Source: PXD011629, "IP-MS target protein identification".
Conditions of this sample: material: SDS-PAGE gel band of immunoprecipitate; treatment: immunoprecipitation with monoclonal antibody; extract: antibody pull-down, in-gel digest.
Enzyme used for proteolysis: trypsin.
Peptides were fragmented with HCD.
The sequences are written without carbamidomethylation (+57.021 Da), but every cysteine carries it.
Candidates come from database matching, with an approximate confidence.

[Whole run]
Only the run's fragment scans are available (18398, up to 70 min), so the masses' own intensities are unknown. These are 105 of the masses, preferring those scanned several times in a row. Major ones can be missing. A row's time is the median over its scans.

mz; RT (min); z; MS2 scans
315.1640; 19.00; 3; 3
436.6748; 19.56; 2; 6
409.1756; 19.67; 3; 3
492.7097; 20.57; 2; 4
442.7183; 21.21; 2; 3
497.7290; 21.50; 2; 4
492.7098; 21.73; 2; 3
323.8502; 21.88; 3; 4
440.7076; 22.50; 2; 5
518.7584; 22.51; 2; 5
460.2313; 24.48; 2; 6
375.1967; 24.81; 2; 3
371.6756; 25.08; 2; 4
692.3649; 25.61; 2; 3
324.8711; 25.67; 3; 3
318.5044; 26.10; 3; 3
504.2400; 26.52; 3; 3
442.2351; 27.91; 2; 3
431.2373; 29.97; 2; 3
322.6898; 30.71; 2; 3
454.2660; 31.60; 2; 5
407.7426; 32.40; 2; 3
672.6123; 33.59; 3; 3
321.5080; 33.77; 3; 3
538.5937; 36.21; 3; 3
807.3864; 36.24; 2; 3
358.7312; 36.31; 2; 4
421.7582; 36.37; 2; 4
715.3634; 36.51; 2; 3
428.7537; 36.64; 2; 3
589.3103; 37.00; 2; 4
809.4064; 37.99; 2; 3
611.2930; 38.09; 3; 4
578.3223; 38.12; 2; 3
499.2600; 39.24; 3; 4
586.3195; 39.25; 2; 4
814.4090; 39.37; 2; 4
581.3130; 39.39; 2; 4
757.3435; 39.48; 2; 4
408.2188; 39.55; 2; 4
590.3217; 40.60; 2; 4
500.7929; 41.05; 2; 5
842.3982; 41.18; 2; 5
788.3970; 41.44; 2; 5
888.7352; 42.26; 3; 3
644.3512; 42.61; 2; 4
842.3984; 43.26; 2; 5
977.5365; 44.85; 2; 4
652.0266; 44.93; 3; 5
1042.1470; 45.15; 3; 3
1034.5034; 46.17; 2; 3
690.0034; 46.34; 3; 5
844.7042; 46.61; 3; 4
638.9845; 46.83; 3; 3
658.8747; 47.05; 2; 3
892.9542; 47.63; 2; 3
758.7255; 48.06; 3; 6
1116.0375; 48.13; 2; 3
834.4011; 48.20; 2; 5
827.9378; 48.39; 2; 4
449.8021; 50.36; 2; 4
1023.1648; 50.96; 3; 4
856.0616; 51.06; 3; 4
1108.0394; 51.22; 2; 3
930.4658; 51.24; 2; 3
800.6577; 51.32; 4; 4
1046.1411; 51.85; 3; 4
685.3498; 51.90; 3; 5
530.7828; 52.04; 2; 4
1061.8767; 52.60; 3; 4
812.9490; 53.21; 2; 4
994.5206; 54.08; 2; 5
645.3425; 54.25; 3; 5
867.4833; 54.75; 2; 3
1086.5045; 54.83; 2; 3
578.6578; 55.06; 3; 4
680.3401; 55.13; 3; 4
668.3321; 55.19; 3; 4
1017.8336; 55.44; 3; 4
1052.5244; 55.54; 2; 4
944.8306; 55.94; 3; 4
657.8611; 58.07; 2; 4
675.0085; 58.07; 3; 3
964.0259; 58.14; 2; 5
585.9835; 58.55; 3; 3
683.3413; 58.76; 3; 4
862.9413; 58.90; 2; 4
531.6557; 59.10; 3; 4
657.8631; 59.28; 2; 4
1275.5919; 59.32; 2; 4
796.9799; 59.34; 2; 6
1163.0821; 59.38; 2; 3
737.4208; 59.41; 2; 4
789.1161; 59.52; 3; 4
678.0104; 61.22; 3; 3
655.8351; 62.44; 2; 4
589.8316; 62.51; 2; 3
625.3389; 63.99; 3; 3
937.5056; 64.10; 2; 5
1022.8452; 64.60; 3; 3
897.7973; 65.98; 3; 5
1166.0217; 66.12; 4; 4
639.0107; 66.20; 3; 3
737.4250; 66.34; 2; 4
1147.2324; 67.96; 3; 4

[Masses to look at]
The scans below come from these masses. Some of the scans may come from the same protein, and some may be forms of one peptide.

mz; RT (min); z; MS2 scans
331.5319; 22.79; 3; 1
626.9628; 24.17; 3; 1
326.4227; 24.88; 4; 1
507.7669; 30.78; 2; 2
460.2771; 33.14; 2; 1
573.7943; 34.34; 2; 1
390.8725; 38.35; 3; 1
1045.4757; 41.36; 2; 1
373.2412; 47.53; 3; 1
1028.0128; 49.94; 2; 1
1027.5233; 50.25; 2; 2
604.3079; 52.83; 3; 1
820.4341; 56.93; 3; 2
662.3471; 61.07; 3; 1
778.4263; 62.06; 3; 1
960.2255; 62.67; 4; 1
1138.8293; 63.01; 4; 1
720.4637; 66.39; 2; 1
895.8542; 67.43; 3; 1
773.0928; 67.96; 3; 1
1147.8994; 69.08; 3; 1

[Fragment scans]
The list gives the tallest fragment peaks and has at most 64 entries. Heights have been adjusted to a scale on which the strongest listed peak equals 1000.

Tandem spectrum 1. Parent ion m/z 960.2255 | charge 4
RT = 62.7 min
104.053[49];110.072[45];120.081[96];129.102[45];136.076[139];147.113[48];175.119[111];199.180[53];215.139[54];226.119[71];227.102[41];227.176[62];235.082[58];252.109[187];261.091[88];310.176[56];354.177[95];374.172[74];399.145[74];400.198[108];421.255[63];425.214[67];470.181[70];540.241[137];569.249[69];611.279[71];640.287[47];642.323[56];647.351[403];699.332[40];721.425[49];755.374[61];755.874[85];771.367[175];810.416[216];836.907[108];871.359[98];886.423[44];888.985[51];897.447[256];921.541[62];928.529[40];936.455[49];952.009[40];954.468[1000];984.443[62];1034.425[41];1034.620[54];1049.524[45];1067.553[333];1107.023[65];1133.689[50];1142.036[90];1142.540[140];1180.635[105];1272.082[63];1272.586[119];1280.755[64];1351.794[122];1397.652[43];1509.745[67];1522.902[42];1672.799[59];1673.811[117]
Peak identities:
104.053: imm M
110.072: imm H
120.081: imm F
136.076: imm Y
175.119: y1
199.180: int. LL-CO
226.119: int. PQ
227.102: int. EP
227.176: int. LL
261.091: int. ME
354.177: int. PQQ
374.172: int. MEL
400.198: b3
421.255: y3
425.214: int. PQQA
540.241: int. PQQAD
611.279: int. PQQADA
642.323: b5
647.351: y5
771.367: b6
810.416: y6
897.447: y7
936.455: y8-H2O
954.468: y8
1067.553: y9
1180.635: y10
Match: VYHLEEPKCLEIYPQQADAMELLLGSYPEFVR 0.90
Protein: Ribosomal oxygenase 1 (RIOX1, Q9H6W3, Homo sapiens)

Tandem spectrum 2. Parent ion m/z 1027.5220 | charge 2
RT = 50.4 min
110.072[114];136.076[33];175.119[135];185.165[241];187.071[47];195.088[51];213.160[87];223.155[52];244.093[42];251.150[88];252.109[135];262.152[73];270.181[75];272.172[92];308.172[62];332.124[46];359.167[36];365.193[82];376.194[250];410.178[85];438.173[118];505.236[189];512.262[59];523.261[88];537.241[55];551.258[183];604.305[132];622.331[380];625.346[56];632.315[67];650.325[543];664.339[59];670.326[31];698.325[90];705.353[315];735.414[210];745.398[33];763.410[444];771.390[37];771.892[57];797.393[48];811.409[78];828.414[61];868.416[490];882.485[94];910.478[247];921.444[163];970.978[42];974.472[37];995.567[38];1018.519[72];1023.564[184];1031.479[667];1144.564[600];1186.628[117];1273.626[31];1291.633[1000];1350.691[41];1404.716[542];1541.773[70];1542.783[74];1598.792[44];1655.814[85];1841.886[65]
Peak identities:
110.072: imm H
136.076: imm Y
175.119: y1
185.165: a2
187.071: int. GE
195.088: int. GH
213.160: b2
223.155: int. HL-CO
244.093: int. EN
251.150: int. HL
252.109: int. GGH
262.152: y2
270.181: b3
308.172: int. GHL
359.167: y3-NH3
365.193: int. GGHL
376.194: y3
505.236: y4
604.305: y5
622.331: a7
632.315: b7-H2O
650.325: b7
705.353: y6
735.414: a8
745.398: b8-H2O
763.410: b8
771.390: y12²⁺
771.892: y12²⁺ M+1
828.414: y14²⁺
868.416: y7
882.485: a9
910.478: b9
921.444: y16²⁺
970.978: y17²⁺
995.567: a10
1018.519: precursor-H2O²⁺
1023.564: b10
1031.479: y8
1144.564: y9
1186.628: b11
1273.626: y10-H2O
1291.633: y10
1404.716: y11
1541.773: y12
1542.783: y12 M+1
1598.792: y13
1655.814: y14
1841.886: y16
Match: LVGEGGHLFLYYTVENSR 0.99
Protein: Ribosomal oxygenase 1 (RIOX1, Q9H6W3, Homo sapiens)

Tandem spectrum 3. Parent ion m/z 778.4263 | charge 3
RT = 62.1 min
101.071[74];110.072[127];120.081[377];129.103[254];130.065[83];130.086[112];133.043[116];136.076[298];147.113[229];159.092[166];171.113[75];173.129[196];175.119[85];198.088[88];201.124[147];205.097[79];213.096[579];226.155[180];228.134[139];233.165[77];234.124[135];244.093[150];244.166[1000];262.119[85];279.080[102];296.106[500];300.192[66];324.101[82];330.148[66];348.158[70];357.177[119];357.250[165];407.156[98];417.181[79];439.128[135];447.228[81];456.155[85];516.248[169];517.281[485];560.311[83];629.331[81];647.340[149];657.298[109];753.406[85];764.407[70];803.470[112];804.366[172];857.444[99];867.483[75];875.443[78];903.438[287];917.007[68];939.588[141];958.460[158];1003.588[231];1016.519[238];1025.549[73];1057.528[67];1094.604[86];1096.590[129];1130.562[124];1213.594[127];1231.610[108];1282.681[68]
Peak identities:
101.071: imm Q
110.072: imm H
120.081: imm F
129.103: y1-H2O
130.086: y1-NH3
136.076: imm Y
147.113: y1
226.155: y2-H2O
244.166: y2
300.192: int. VSL
330.148: int. SLM(+15.99)-H2O
348.158: int. SLM(+15.99)
357.177: int. DQI
357.250: y3
407.156: b3
447.228: int. VSLM(+15.99)
657.298: b5
803.470: y7
804.366: b6
875.443: a7
903.438: b7
939.588: y9-CH4SO
1003.588: y9
1016.519: b8
1130.562: b9
1213.594: b10-H2O
1231.610: b10
Match: YDQIHFVLNTVSLM(+15.99)SVLIPK 0.99
Protein: ORM1-like protein 3 (ORMDL3, Q8N138, Homo sapiens)

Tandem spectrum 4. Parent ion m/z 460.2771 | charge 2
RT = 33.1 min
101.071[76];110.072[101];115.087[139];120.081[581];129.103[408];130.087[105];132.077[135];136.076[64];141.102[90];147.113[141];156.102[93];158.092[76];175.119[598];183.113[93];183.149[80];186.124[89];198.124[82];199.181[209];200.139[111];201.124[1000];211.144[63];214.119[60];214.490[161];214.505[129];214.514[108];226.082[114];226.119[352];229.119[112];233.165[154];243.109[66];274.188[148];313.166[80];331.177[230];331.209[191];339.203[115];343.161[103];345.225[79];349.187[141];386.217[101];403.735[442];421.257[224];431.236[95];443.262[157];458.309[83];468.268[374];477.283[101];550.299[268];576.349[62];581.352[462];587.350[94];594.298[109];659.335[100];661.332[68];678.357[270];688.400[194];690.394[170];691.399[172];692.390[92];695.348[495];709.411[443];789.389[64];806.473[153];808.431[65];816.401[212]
Peak identities:
101.071: imm Q
110.072: imm H
158.092: y1-NH3
175.119: y1
183.149: a2
211.144: b2
274.188: y2
331.209: y3
339.203: b3
403.735: y7²⁺
468.268: y4
581.352: y5
692.390: y6-NH3
709.411: y6
Match: LPQLHGVR 0.99
Protein: ORM1-like protein 3 (ORMDL3, Q8N138, Homo sapiens) (or a close relative)

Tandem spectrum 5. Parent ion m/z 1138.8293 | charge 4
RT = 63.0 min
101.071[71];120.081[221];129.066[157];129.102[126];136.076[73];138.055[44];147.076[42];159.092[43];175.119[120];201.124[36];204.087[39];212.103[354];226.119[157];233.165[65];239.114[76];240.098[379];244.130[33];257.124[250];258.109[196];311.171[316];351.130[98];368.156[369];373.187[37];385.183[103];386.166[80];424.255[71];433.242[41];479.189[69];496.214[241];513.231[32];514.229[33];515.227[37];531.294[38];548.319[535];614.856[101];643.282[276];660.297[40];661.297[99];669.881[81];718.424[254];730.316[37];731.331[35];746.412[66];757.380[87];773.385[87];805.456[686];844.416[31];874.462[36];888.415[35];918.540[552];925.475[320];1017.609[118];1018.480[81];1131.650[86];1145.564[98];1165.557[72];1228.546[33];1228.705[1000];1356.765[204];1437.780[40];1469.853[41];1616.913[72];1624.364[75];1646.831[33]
Peak identities:
101.071: a1
120.081: imm F
129.066: int. GA
136.076: imm Y
175.119: y1
201.124: int. SL
212.103: int. PN
226.119: int. PQ
239.114: b2-H2O
240.098: b2-NH3
244.130: int. DK
257.124: b2
258.109: int. QQ(+0.98)
311.171: int. PNV
368.156: b3-NH3
373.187: int. PQF
385.183: b3
386.166: int. QQQ(+0.98)
424.255: int. PNVI
496.214: b4-H2O
513.231: int. PGASAE
514.229: b4
531.294: y4-NH3
548.319: y4
614.856: y11²⁺
643.282: b5-H2O
661.297: b5
669.881: y12-H2O²⁺
718.424: y6
730.316: b6-H2O
805.456: y7
888.415: b15²⁺
918.540: y8
1017.609: y9
1131.650: y10
1228.705: y11
1356.765: y12
1437.780: y26²⁺
1469.853: y13
1616.913: y14
Match: QQQQ(+0.98)FSSLDDKPQFPGASAEFIDKLEFIQPNVISGIPIYR 0.40 / Q(+0.98)QQQFSSLDDKPQFPGASAEFIDKLEFIQPNVISGIPIYR 0.20 / QQQ(+0.98)QFSSLDDKPQFPGASAEFIDKLEFIQPNVISGIPIYR 0.15 / QQQQFSSLDDKPQ(+0.98)FPGASAEFIDKLEFIQPNVISGIPIYR 0.05
Protein: 2-oxoisovalerate dehydrogenase subunit alpha, mitochondrial (BCKDHA, P12694, Homo sapiens)

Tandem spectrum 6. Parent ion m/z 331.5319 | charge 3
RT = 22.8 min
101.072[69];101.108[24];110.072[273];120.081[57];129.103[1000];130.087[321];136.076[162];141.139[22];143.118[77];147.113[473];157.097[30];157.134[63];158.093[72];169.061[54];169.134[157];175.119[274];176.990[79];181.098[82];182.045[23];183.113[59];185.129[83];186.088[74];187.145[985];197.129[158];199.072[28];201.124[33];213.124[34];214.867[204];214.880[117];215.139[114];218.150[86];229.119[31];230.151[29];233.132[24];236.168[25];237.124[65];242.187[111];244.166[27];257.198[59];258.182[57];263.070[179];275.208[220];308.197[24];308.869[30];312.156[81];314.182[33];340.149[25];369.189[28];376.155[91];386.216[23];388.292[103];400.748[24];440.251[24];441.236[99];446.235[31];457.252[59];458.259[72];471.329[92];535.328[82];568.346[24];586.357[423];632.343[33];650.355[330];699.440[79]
Peak identities:
101.108: a1
129.103: y1-H2O
130.087: y1-NH3
147.113: y1
213.124: b2-NH3
230.151: b2
257.198: y2-H2O
258.182: y2-NH3
275.208: y2
376.155: int. LDM(+15.99)
388.292: y3
440.251: b4-H2O
441.236: b4-NH3
458.259: b4
471.329: y4-CH4SO
535.328: y4
586.357: y5-CH4SO
632.343: y5-H2O
650.355: y5
699.440: y6-CH4SO
Match: KTLDM(+15.99)IKK 0.99
Protein: Endoplasmin (HSP90B1, P14625, Homo sapiens) (or a close relative)

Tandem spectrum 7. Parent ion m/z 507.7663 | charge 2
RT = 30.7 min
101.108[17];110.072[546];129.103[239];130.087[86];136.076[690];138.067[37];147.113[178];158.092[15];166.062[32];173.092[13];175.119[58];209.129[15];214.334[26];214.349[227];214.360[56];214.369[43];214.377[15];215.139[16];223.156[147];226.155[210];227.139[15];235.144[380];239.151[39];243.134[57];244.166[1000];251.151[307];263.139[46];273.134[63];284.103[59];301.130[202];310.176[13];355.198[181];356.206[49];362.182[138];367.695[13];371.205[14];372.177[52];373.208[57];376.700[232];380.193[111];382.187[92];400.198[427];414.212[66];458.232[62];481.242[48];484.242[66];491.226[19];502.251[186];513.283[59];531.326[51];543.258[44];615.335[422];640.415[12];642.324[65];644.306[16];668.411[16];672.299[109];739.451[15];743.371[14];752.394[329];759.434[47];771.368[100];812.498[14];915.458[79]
Relative to scan 1, this peptide measures about 2823.35 Da lighter. Recurring here: scan 1's b3, b5 and b6.
Peak identities:
101.108: imm K
110.072: imm H
129.103: y1-H2O
130.087: y1-NH3
136.076: imm Y
147.113: y1
215.139: int. LE-CO
223.156: int. HL-CO
226.155: y2-H2O
227.139: y2-NH3
235.144: a2
243.134: int. LE
244.166: y2
251.151: int. HL
263.139: b2
273.134: int. YH-CO
301.130: int. YH
355.198: y3-H2O
362.182: int. HLE-H2O
367.695: y6-H2O²⁺
372.177: int. LEE
373.208: y3
376.700: y6²⁺
380.193: int. HLE
382.187: b3-H2O
400.198: b3
414.212: int. YHL
458.232: y7²⁺
484.242: y4-H2O
502.251: y4
513.283: b4
543.258: int. YHLE
615.335: y5
642.324: b5
743.371: a6
752.394: y6
771.368: b6
915.458: y7
Match: VYHLEEPK 0.99
Protein: Ribosomal oxygenase 1 (RIOX1, Q9H6W3, Homo sapiens)
Likely also present: VRDIAIATR (2+), giving y1 175.119, b3 371.205, y5 531.326, b6 668.411, b7 739.451, y7 759.434

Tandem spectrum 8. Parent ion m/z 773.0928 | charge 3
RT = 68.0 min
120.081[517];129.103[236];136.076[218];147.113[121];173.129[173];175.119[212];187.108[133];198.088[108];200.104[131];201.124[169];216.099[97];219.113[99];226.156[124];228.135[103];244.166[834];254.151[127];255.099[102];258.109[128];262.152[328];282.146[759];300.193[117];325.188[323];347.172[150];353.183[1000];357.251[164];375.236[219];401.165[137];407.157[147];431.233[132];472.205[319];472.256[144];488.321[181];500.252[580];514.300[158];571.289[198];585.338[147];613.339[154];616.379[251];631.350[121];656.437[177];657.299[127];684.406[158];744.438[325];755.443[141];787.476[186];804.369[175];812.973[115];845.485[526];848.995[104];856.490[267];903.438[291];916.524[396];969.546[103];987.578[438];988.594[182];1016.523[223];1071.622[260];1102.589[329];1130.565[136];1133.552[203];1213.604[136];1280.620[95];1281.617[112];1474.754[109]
Against scan 3, this peptide measures about 16.00 Da lighter. Recurring here: that scan's b5, b6, b7, b8, b9, y1, y2 and y3. Moved by the same mass: that scan's y7 to 787.476.
Peak identities:
120.081: imm F
129.103: y1-H2O
136.076: imm Y
147.113: y1
226.156: y2-H2O
244.166: y2
300.193: int. VSL
357.251: y3
407.157: b3
431.233: int. VSLM
500.252: b8-NH3²⁺
656.437: y6
657.299: b5
787.476: y7
804.369: b6
903.438: b7
1016.523: b8
1130.565: b9
1213.604: b10-H2O
Match: YDQIHFVLNTVSLMSVLIPK 0.99
Protein: ORM1-like protein 3 (ORMDL3, Q8N138, Homo sapiens)

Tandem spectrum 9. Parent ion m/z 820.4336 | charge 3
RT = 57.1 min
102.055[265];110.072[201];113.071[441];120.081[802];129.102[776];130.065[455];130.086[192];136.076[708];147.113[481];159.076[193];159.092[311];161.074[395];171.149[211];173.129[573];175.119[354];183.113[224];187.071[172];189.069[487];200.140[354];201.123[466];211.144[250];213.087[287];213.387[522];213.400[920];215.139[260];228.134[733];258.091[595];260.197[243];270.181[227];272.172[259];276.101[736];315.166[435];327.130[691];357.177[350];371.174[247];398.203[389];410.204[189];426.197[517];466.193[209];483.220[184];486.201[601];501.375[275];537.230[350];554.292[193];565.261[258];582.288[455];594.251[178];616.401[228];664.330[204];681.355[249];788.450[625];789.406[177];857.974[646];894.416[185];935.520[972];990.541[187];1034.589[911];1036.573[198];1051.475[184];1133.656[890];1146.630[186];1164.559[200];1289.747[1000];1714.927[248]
Peak identities: none made
Match: no reliable match

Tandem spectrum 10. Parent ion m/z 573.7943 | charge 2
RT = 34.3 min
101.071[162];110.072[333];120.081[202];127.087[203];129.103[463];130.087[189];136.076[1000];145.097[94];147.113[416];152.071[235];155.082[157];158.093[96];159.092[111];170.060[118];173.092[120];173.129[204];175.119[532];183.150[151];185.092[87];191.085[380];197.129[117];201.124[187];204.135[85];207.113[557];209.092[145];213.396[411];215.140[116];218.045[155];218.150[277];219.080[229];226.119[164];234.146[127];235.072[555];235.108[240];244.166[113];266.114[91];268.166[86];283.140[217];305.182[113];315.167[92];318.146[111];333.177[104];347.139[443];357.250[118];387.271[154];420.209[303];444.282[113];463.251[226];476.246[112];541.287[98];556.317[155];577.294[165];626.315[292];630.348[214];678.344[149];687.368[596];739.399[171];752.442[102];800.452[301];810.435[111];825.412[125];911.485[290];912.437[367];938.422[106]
Peak identities:
101.071: imm Q
129.103: y1-H2O
130.087: y1-NH3
147.113: y1
155.082: b2-CH4SO
191.085: a2
201.124: y2-NH3
218.150: y2
219.080: b2
268.166: int. LGP
283.140: b3-CH4SO
315.167: y3-H2O
333.177: y3
347.139: b3
420.209: y4
630.348: y6
687.368: y7
800.452: y8
911.485: y9-NH3
Match: M(+15.99)AQLGPISDAK 0.99
Protein: Integrator complex subunit 14 (INTS14, Q96SY0, Homo sapiens)
Likely also present: YATALYSAASK (2+), giving y2 234.146, b2 235.108, y3 305.182, y5 463.251, y6 626.315, y7 739.399, y8 810.435

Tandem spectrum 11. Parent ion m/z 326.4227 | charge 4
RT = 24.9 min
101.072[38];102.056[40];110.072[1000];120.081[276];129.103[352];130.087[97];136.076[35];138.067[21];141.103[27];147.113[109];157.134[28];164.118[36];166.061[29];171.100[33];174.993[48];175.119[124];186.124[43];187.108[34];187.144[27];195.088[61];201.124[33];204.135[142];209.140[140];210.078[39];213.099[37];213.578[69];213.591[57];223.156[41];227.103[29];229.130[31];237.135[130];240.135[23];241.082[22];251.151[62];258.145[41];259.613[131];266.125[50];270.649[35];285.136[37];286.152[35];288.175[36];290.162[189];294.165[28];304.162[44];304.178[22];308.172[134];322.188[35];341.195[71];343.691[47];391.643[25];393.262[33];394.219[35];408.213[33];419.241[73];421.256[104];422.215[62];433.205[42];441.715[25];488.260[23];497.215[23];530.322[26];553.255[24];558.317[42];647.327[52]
Peak identities:
101.072: imm Q
102.056: imm E
110.072: imm H
120.081: imm F
129.103: y1-H2O
130.087: y1-NH3
147.113: y1
171.100: y3²⁺
186.124: y2-H2O
187.108: y2-NH3
195.088: int. HG
204.135: y2
209.140: a2
223.156: int. LH-CO
237.135: b2
251.151: int. LH
266.125: int. HQ
285.136: int. FH
290.162: b3-H2O
308.172: b3
322.188: int. ALH
341.195: y3
343.691: b6²⁺
393.262: a4
408.213: b7²⁺
421.256: b4
433.205: y7-NH3²⁺
441.715: y7²⁺
488.260: y4
530.322: a5
558.317: b5
Match: HVALHQEFHGK 0.99
Protein: Protein FMC1 homolog (FMC1, Q96HJ9, Homo sapiens)

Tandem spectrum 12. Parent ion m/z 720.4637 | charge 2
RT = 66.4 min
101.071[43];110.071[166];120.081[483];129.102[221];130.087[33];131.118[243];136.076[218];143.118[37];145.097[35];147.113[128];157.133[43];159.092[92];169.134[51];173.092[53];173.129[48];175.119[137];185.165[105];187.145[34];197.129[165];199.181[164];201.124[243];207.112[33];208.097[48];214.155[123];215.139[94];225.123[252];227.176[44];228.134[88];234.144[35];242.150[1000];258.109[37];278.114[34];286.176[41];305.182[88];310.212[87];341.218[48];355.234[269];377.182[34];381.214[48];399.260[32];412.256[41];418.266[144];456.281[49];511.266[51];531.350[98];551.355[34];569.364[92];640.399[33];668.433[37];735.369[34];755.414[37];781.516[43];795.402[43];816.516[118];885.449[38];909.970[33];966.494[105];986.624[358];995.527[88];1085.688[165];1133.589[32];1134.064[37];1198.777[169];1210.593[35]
Peak identities:
101.071: imm Q
129.102: y1-H2O
130.087: y1-NH3
145.097: int. TA-CO
147.113: y1
173.092: int. TA
187.145: int. IT-CO
197.129: int. IT-H2O
199.181: int. LL-CO
214.155: a2
215.139: int. IT
225.123: b2-NH3
227.176: int. LL
234.144: y2
242.150: b2
286.176: int. ITA
305.182: y3
341.218: int. QLV
355.234: b3
399.260: int. ITAL
418.266: y4
531.350: y5
816.516: y8
986.624: y10
1085.688: y11
1198.777: y12
Match: LQLVGITALLLASK 0.99
Protein: G2/mitotic-specific cyclin-B2 (CCNB2, O95067, Homo sapiens)

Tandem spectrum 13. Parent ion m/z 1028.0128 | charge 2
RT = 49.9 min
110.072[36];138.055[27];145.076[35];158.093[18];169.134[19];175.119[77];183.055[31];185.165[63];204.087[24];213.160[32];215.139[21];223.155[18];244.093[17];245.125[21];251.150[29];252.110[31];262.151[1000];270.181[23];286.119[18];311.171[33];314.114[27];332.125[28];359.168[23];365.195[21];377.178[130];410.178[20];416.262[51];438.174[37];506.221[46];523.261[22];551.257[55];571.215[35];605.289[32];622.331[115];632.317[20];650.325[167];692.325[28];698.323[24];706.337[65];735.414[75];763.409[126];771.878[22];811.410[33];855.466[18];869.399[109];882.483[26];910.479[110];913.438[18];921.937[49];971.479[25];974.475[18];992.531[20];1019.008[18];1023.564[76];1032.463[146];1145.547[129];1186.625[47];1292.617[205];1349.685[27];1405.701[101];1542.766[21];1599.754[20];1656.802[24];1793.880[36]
Against scan 2, this peptide measures about 0.98 Da heavier. Shared peaks include that scan's b3, b7, b8, b9, b10, b11, y1 and y2. Moved by the same mass: scan 2's y3 to 377.178, y4 to 506.221, y5 to 605.289, y6 to 706.337, y7 to 869.399.
Peak identities:
110.072: imm H
158.093: y1-NH3
175.119: y1
185.165: a2
213.160: b2
223.155: int. HL-CO
244.093: int. GEG
245.125: y2-NH3
251.150: int. HL
252.110: int. GGH
262.151: y2
270.181: b3
359.168: y3-H2O
365.195: int. GGHL
377.178: y3
506.221: y4
605.289: y5
622.331: a7
632.317: b7-H2O
650.325: b7
706.337: y6
735.414: a8
763.409: b8
771.878: y12²⁺
869.399: y7
882.483: a9
910.479: b9
921.937: y16²⁺
971.479: y17²⁺
1019.008: precursor-H2O²⁺
1023.564: b10
1032.463: y8
1145.547: y9
1186.625: b11
1292.617: y10
1349.685: b12
1405.701: y11
1542.766: y12
1656.802: y14
1793.880: b16
Match: LVGEGGHLFLYYTVEN(+0.98)SR 0.99
Protein: Ribosomal oxygenase 1 (RIOX1, Q9H6W3, Homo sapiens)

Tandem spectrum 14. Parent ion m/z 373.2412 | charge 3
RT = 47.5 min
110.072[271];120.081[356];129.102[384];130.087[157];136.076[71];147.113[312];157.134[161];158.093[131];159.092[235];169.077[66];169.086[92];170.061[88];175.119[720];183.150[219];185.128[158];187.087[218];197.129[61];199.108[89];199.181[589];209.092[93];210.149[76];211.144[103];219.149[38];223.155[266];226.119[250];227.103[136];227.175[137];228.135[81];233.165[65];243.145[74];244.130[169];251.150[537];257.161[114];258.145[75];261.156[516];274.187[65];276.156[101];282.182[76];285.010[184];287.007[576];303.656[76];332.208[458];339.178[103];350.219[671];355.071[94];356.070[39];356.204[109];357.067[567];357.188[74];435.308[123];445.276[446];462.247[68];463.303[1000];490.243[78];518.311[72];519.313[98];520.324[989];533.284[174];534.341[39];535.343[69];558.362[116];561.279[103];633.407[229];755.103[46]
Peak identities:
110.072: imm H
129.102: y1-H2O
130.087: y1-NH3
147.113: y1
223.155: a2
243.145: y2-H2O
244.130: y2-NH3
251.150: b2
261.156: y2
282.182: int. PIA
332.208: b3-H2O
350.219: b3
435.308: a4
445.276: y4
463.303: b4
558.362: y5
Match: HLVLPIALNK 0.99
Protein: Integrator complex subunit 14 (INTS14, Q96SY0, Homo sapiens)

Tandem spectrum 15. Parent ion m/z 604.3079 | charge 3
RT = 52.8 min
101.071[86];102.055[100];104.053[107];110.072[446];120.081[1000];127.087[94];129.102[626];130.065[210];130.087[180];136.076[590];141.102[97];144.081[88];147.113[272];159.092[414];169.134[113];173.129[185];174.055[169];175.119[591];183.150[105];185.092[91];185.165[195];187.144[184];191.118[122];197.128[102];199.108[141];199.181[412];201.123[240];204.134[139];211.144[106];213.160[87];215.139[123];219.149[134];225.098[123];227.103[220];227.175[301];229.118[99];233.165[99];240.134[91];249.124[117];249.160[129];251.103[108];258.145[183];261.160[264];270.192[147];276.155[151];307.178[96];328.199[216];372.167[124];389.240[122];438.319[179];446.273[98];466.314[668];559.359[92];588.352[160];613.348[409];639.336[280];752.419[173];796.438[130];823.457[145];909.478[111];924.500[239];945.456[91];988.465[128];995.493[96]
Peak identities:
102.055: imm E
104.053: imm M
127.087: b2-NH3²⁺
129.102: y1-H2O
130.087: y1-NH3
136.076: imm Y
147.113: y1
175.119: b3-H2O²⁺
258.145: y2-H2O
270.192: b2
276.155: y2
307.178: b5²⁺
389.240: y3
438.319: a4
466.314: b4
613.348: b5
639.336: y5
752.419: y6
823.457: y7
988.465: b8
995.493: b9-CH4SO
Match: RLPVM(+15.99)MDEALSYLEK 0.99
Protein: Dolichyl-phosphate beta-glucosyltransferase (ALG5, Q9Y673, Homo sapiens)

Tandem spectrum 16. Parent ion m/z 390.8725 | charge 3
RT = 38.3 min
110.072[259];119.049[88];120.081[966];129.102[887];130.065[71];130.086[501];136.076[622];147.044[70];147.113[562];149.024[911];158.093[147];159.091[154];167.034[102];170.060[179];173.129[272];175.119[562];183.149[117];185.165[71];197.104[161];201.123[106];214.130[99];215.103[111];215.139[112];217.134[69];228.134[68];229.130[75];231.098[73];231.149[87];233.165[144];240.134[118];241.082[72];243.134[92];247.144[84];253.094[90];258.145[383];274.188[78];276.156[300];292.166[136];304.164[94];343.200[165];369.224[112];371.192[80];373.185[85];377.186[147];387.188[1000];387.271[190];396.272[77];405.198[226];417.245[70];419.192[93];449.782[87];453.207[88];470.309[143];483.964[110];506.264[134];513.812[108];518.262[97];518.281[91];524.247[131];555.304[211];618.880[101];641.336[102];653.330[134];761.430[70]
Peak identities:
120.081: imm F
129.102: y1-H2O
130.086: y1-NH3
136.076: imm Y
147.113: y1
258.145: y2-H2O
276.156: y2
292.166: b2
343.200: int. KVD
387.188: y3-H2O
405.198: y3
506.264: b4
518.281: y4
653.330: b5
Match: YKVDFIEEK 0.99
Protein: Large ribosomal subunit protein mL39 (MRPL39, Q9NYK5, Homo sapiens)

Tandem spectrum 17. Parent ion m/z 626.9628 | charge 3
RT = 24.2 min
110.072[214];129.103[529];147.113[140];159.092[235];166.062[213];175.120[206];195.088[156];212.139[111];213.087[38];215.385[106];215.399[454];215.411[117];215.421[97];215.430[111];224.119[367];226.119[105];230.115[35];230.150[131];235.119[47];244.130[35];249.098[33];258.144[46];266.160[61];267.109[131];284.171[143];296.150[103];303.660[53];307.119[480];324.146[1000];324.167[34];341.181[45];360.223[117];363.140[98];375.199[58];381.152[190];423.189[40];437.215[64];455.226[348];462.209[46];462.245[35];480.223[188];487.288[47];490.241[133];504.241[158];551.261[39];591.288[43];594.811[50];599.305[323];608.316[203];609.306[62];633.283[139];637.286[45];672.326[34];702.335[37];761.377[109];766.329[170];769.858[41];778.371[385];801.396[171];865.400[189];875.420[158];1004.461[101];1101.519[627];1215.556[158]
Peak identities:
110.072: imm H
159.092: imm W
175.120: y1
296.150: a2
324.146: b2
341.181: int. PDK
375.199: y3
455.226: int. PDKN
504.241: y4
551.261: y9²⁺
633.283: y5
672.326: y11²⁺
761.377: y6
769.858: y13-NH3²⁺
778.371: b6
875.420: b7
1004.461: b8
1101.519: y9
1215.556: y10
Match: WHPDKNPENKEEAER 0.99
Protein: DnaJ homolog subfamily B member 6 (DNAJB6, O75190, Homo sapiens) (or a close relative)

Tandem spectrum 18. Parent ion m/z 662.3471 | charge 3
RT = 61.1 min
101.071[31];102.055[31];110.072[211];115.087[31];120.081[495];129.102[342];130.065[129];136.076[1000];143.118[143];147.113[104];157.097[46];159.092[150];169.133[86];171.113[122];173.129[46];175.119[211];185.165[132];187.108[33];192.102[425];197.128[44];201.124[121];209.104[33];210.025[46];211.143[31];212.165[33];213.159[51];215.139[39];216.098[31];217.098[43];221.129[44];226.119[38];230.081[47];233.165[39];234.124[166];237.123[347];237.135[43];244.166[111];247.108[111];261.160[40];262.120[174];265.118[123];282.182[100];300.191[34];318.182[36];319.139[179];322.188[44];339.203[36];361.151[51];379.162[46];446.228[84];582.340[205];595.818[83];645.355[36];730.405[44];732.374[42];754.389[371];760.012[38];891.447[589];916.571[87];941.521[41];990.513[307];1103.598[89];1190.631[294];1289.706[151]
Peak identities:
110.072: imm H
120.081: imm F
136.076: imm Y
143.118: int. GI-CO
171.113: int. GI
173.129: int. SL-CO
175.119: y1
185.165: int. IV-CO
187.108: int. VS
201.124: int. SL
213.159: int. IV
216.098: int. TN
233.165: int. FI-CO
234.124: int. NF-CO
237.123: a2
237.135: int. VH
247.108: b2-H2O
261.160: int. FI
262.120: int. NF
265.118: b2
282.182: int. IVS-H2O
300.191: int. IVS
318.182: int. FGI
319.139: int. NFG
361.151: b3-H2O
379.162: b3
446.228: y7²⁺
582.340: y4
595.818: y10²⁺
645.355: y11²⁺
730.405: y13²⁺
754.389: y6
891.447: y7
990.513: y8
1103.598: y9
1190.631: y10
1289.706: y11
Match: YTNFGIVSLVHGDFFIR 0.99
Protein: Acyl-CoA:lysophosphatidylglycerol acyltransferase 1 (LPGAT1, Q92604, Homo sapiens)

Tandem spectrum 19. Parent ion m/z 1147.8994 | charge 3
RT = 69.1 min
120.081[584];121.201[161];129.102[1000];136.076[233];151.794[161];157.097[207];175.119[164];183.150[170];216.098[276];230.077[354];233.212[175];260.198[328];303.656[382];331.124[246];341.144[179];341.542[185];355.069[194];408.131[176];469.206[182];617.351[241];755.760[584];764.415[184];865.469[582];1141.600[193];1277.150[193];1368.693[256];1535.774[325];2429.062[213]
Peak identities: none made
Match: none found

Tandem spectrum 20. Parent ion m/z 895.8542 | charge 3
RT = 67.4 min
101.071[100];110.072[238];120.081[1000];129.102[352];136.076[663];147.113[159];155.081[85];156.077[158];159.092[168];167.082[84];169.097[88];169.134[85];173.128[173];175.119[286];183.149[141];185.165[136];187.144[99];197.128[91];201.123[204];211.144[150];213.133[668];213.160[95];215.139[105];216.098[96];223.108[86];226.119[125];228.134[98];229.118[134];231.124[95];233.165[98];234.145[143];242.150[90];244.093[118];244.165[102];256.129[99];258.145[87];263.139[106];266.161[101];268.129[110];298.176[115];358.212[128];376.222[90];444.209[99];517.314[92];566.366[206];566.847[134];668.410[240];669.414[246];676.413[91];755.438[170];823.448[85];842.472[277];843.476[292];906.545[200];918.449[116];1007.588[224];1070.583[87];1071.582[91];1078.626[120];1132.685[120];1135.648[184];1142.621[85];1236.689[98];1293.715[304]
Peak identities:
110.072: imm H
120.081: imm F
136.076: imm Y
175.119: y1
216.098: int. GTG
266.161: b2
298.176: int. PSL
358.212: int. PLF
517.314: b9²⁺
566.847: b10²⁺
676.413: b6
906.545: y8
1007.588: y9
1078.626: y10
1132.685: b10
1135.648: y11
1236.689: y12
1293.715: y13
Match: KHPSLIPLFVFIGTGATGATLYLLR 0.90
Protein: Cytochrome c oxidase subunit NDUFA4 (NDUFA4, O00483, Homo sapiens)

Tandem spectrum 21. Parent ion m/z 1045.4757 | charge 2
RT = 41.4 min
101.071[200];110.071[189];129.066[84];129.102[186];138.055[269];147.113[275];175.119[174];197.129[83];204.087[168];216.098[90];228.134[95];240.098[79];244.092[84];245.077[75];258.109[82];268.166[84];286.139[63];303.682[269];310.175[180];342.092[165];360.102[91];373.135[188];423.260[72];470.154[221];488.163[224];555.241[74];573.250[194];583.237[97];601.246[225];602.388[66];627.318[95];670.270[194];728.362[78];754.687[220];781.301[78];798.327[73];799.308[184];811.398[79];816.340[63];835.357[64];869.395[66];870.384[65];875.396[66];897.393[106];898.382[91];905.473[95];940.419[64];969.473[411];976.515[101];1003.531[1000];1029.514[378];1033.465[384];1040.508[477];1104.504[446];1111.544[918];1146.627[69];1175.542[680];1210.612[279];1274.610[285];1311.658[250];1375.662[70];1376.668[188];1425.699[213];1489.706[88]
Peak identities:
101.071: a2
129.066: b2
129.102: y1-H2O
147.113: y1
240.098: b3-H2O
258.109: b3
310.175: y2
342.092: int. EDD-H2O
360.102: int. EDD
373.135: b4
423.260: y3
470.154: b5-H2O
488.163: b5
573.250: a6
583.237: b6-H2O
601.246: b6
627.318: y5
728.362: y6
798.327: b8-H2O
799.308: b8-NH3
811.398: y7-CH4SO
816.340: b8
875.396: y7
897.393: b9-H2O
898.382: b9-NH3
969.473: y9-CH4SO
1033.465: y9
1040.508: y10-CH4SO
1104.504: y10
1111.544: y11-CH4SO
1175.542: y11
1210.612: y12-CH4SO
1274.610: y12
1311.658: y13-CH4SO
1375.662: y13
1425.699: y14-CH4SO
1489.706: y14
Match: GAEDDLNTVAAGTM(+15.99)TGM(+15.99)LYK 0.99
Protein: Mitochondrial import inner membrane translocase subunit Tim23 (TIMM23, O14925, Homo sapiens) (or a close relative)

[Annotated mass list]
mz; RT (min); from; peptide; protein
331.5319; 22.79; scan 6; KTLDM(+15.99)IKK; HSP90B1 (or a close relative)
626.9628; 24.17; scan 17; WHPDKNPENKEEAER; DNAJB6 (or a close relative)
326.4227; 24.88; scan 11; HVALHQEFHGK; FMC1
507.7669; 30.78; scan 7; VYHLEEPK; RIOX1
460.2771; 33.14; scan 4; LPQLHGVR; ORMDL3 (or a close relative)
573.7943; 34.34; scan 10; M(+15.99)AQLGPISDAK; INTS14
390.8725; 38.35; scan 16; YKVDFIEEK; MRPL39
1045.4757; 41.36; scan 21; GAEDDLNTVAAGTM(+15.99)TGM(+15.99)LYK; TIMM23 (or a close relative)
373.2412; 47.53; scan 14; HLVLPIALNK; INTS14
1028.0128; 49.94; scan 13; LVGEGGHLFLYYTVEN(+0.98)SR; RIOX1
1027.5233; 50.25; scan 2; LVGEGGHLFLYYTVENSR; RIOX1
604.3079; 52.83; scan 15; RLPVM(+15.99)MDEALSYLEK; ALG5
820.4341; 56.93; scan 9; unlabelled; -
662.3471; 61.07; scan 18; YTNFGIVSLVHGDFFIR; LPGAT1
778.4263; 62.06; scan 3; YDQIHFVLNTVSLM(+15.99)SVLIPK; ORMDL3
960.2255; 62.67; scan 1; VYHLEEPKCLEIYPQQADAMELLLGSYPEFVR; RIOX1
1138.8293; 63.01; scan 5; QQQQ(+0.98)FSSLDDKPQFPGASAEFIDKLEFIQPNVISGIPIYR (site uncertain); BCKDHA
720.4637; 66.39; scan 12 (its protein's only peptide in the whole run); LQLVGITALLLASK; CCNB2 (rests on one peptide)
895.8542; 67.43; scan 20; KHPSLIPLFVFIGTGATGATLYLLR; NDUFA4
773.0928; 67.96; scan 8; YDQIHFVLNTVSLMSVLIPK; ORMDL3
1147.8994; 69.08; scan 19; unlabelled; -

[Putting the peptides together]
- Scans 1, 2, 7 and 13: 3 peptides of Ribosomal oxygenase 1 (RIOX1, Q9H6W3, Homo sapiens). These scans cover residues 558-607 of its 641 residues.
- Scans 3, 4 and 8: 2 peptides of ORM1-like protein 3 (ORMDL3, Q8N138, Homo sapiens). These scans cover residues 119-146 of its 153 residues. 1 of the peptides could also come from a close relative.
- Scans 10 and 14: 2 peptides of Integrator complex subunit 14 (INTS14, Q96SY0, Homo sapiens). These scans cover residues 271-280 and 366-376 of its 518 residues.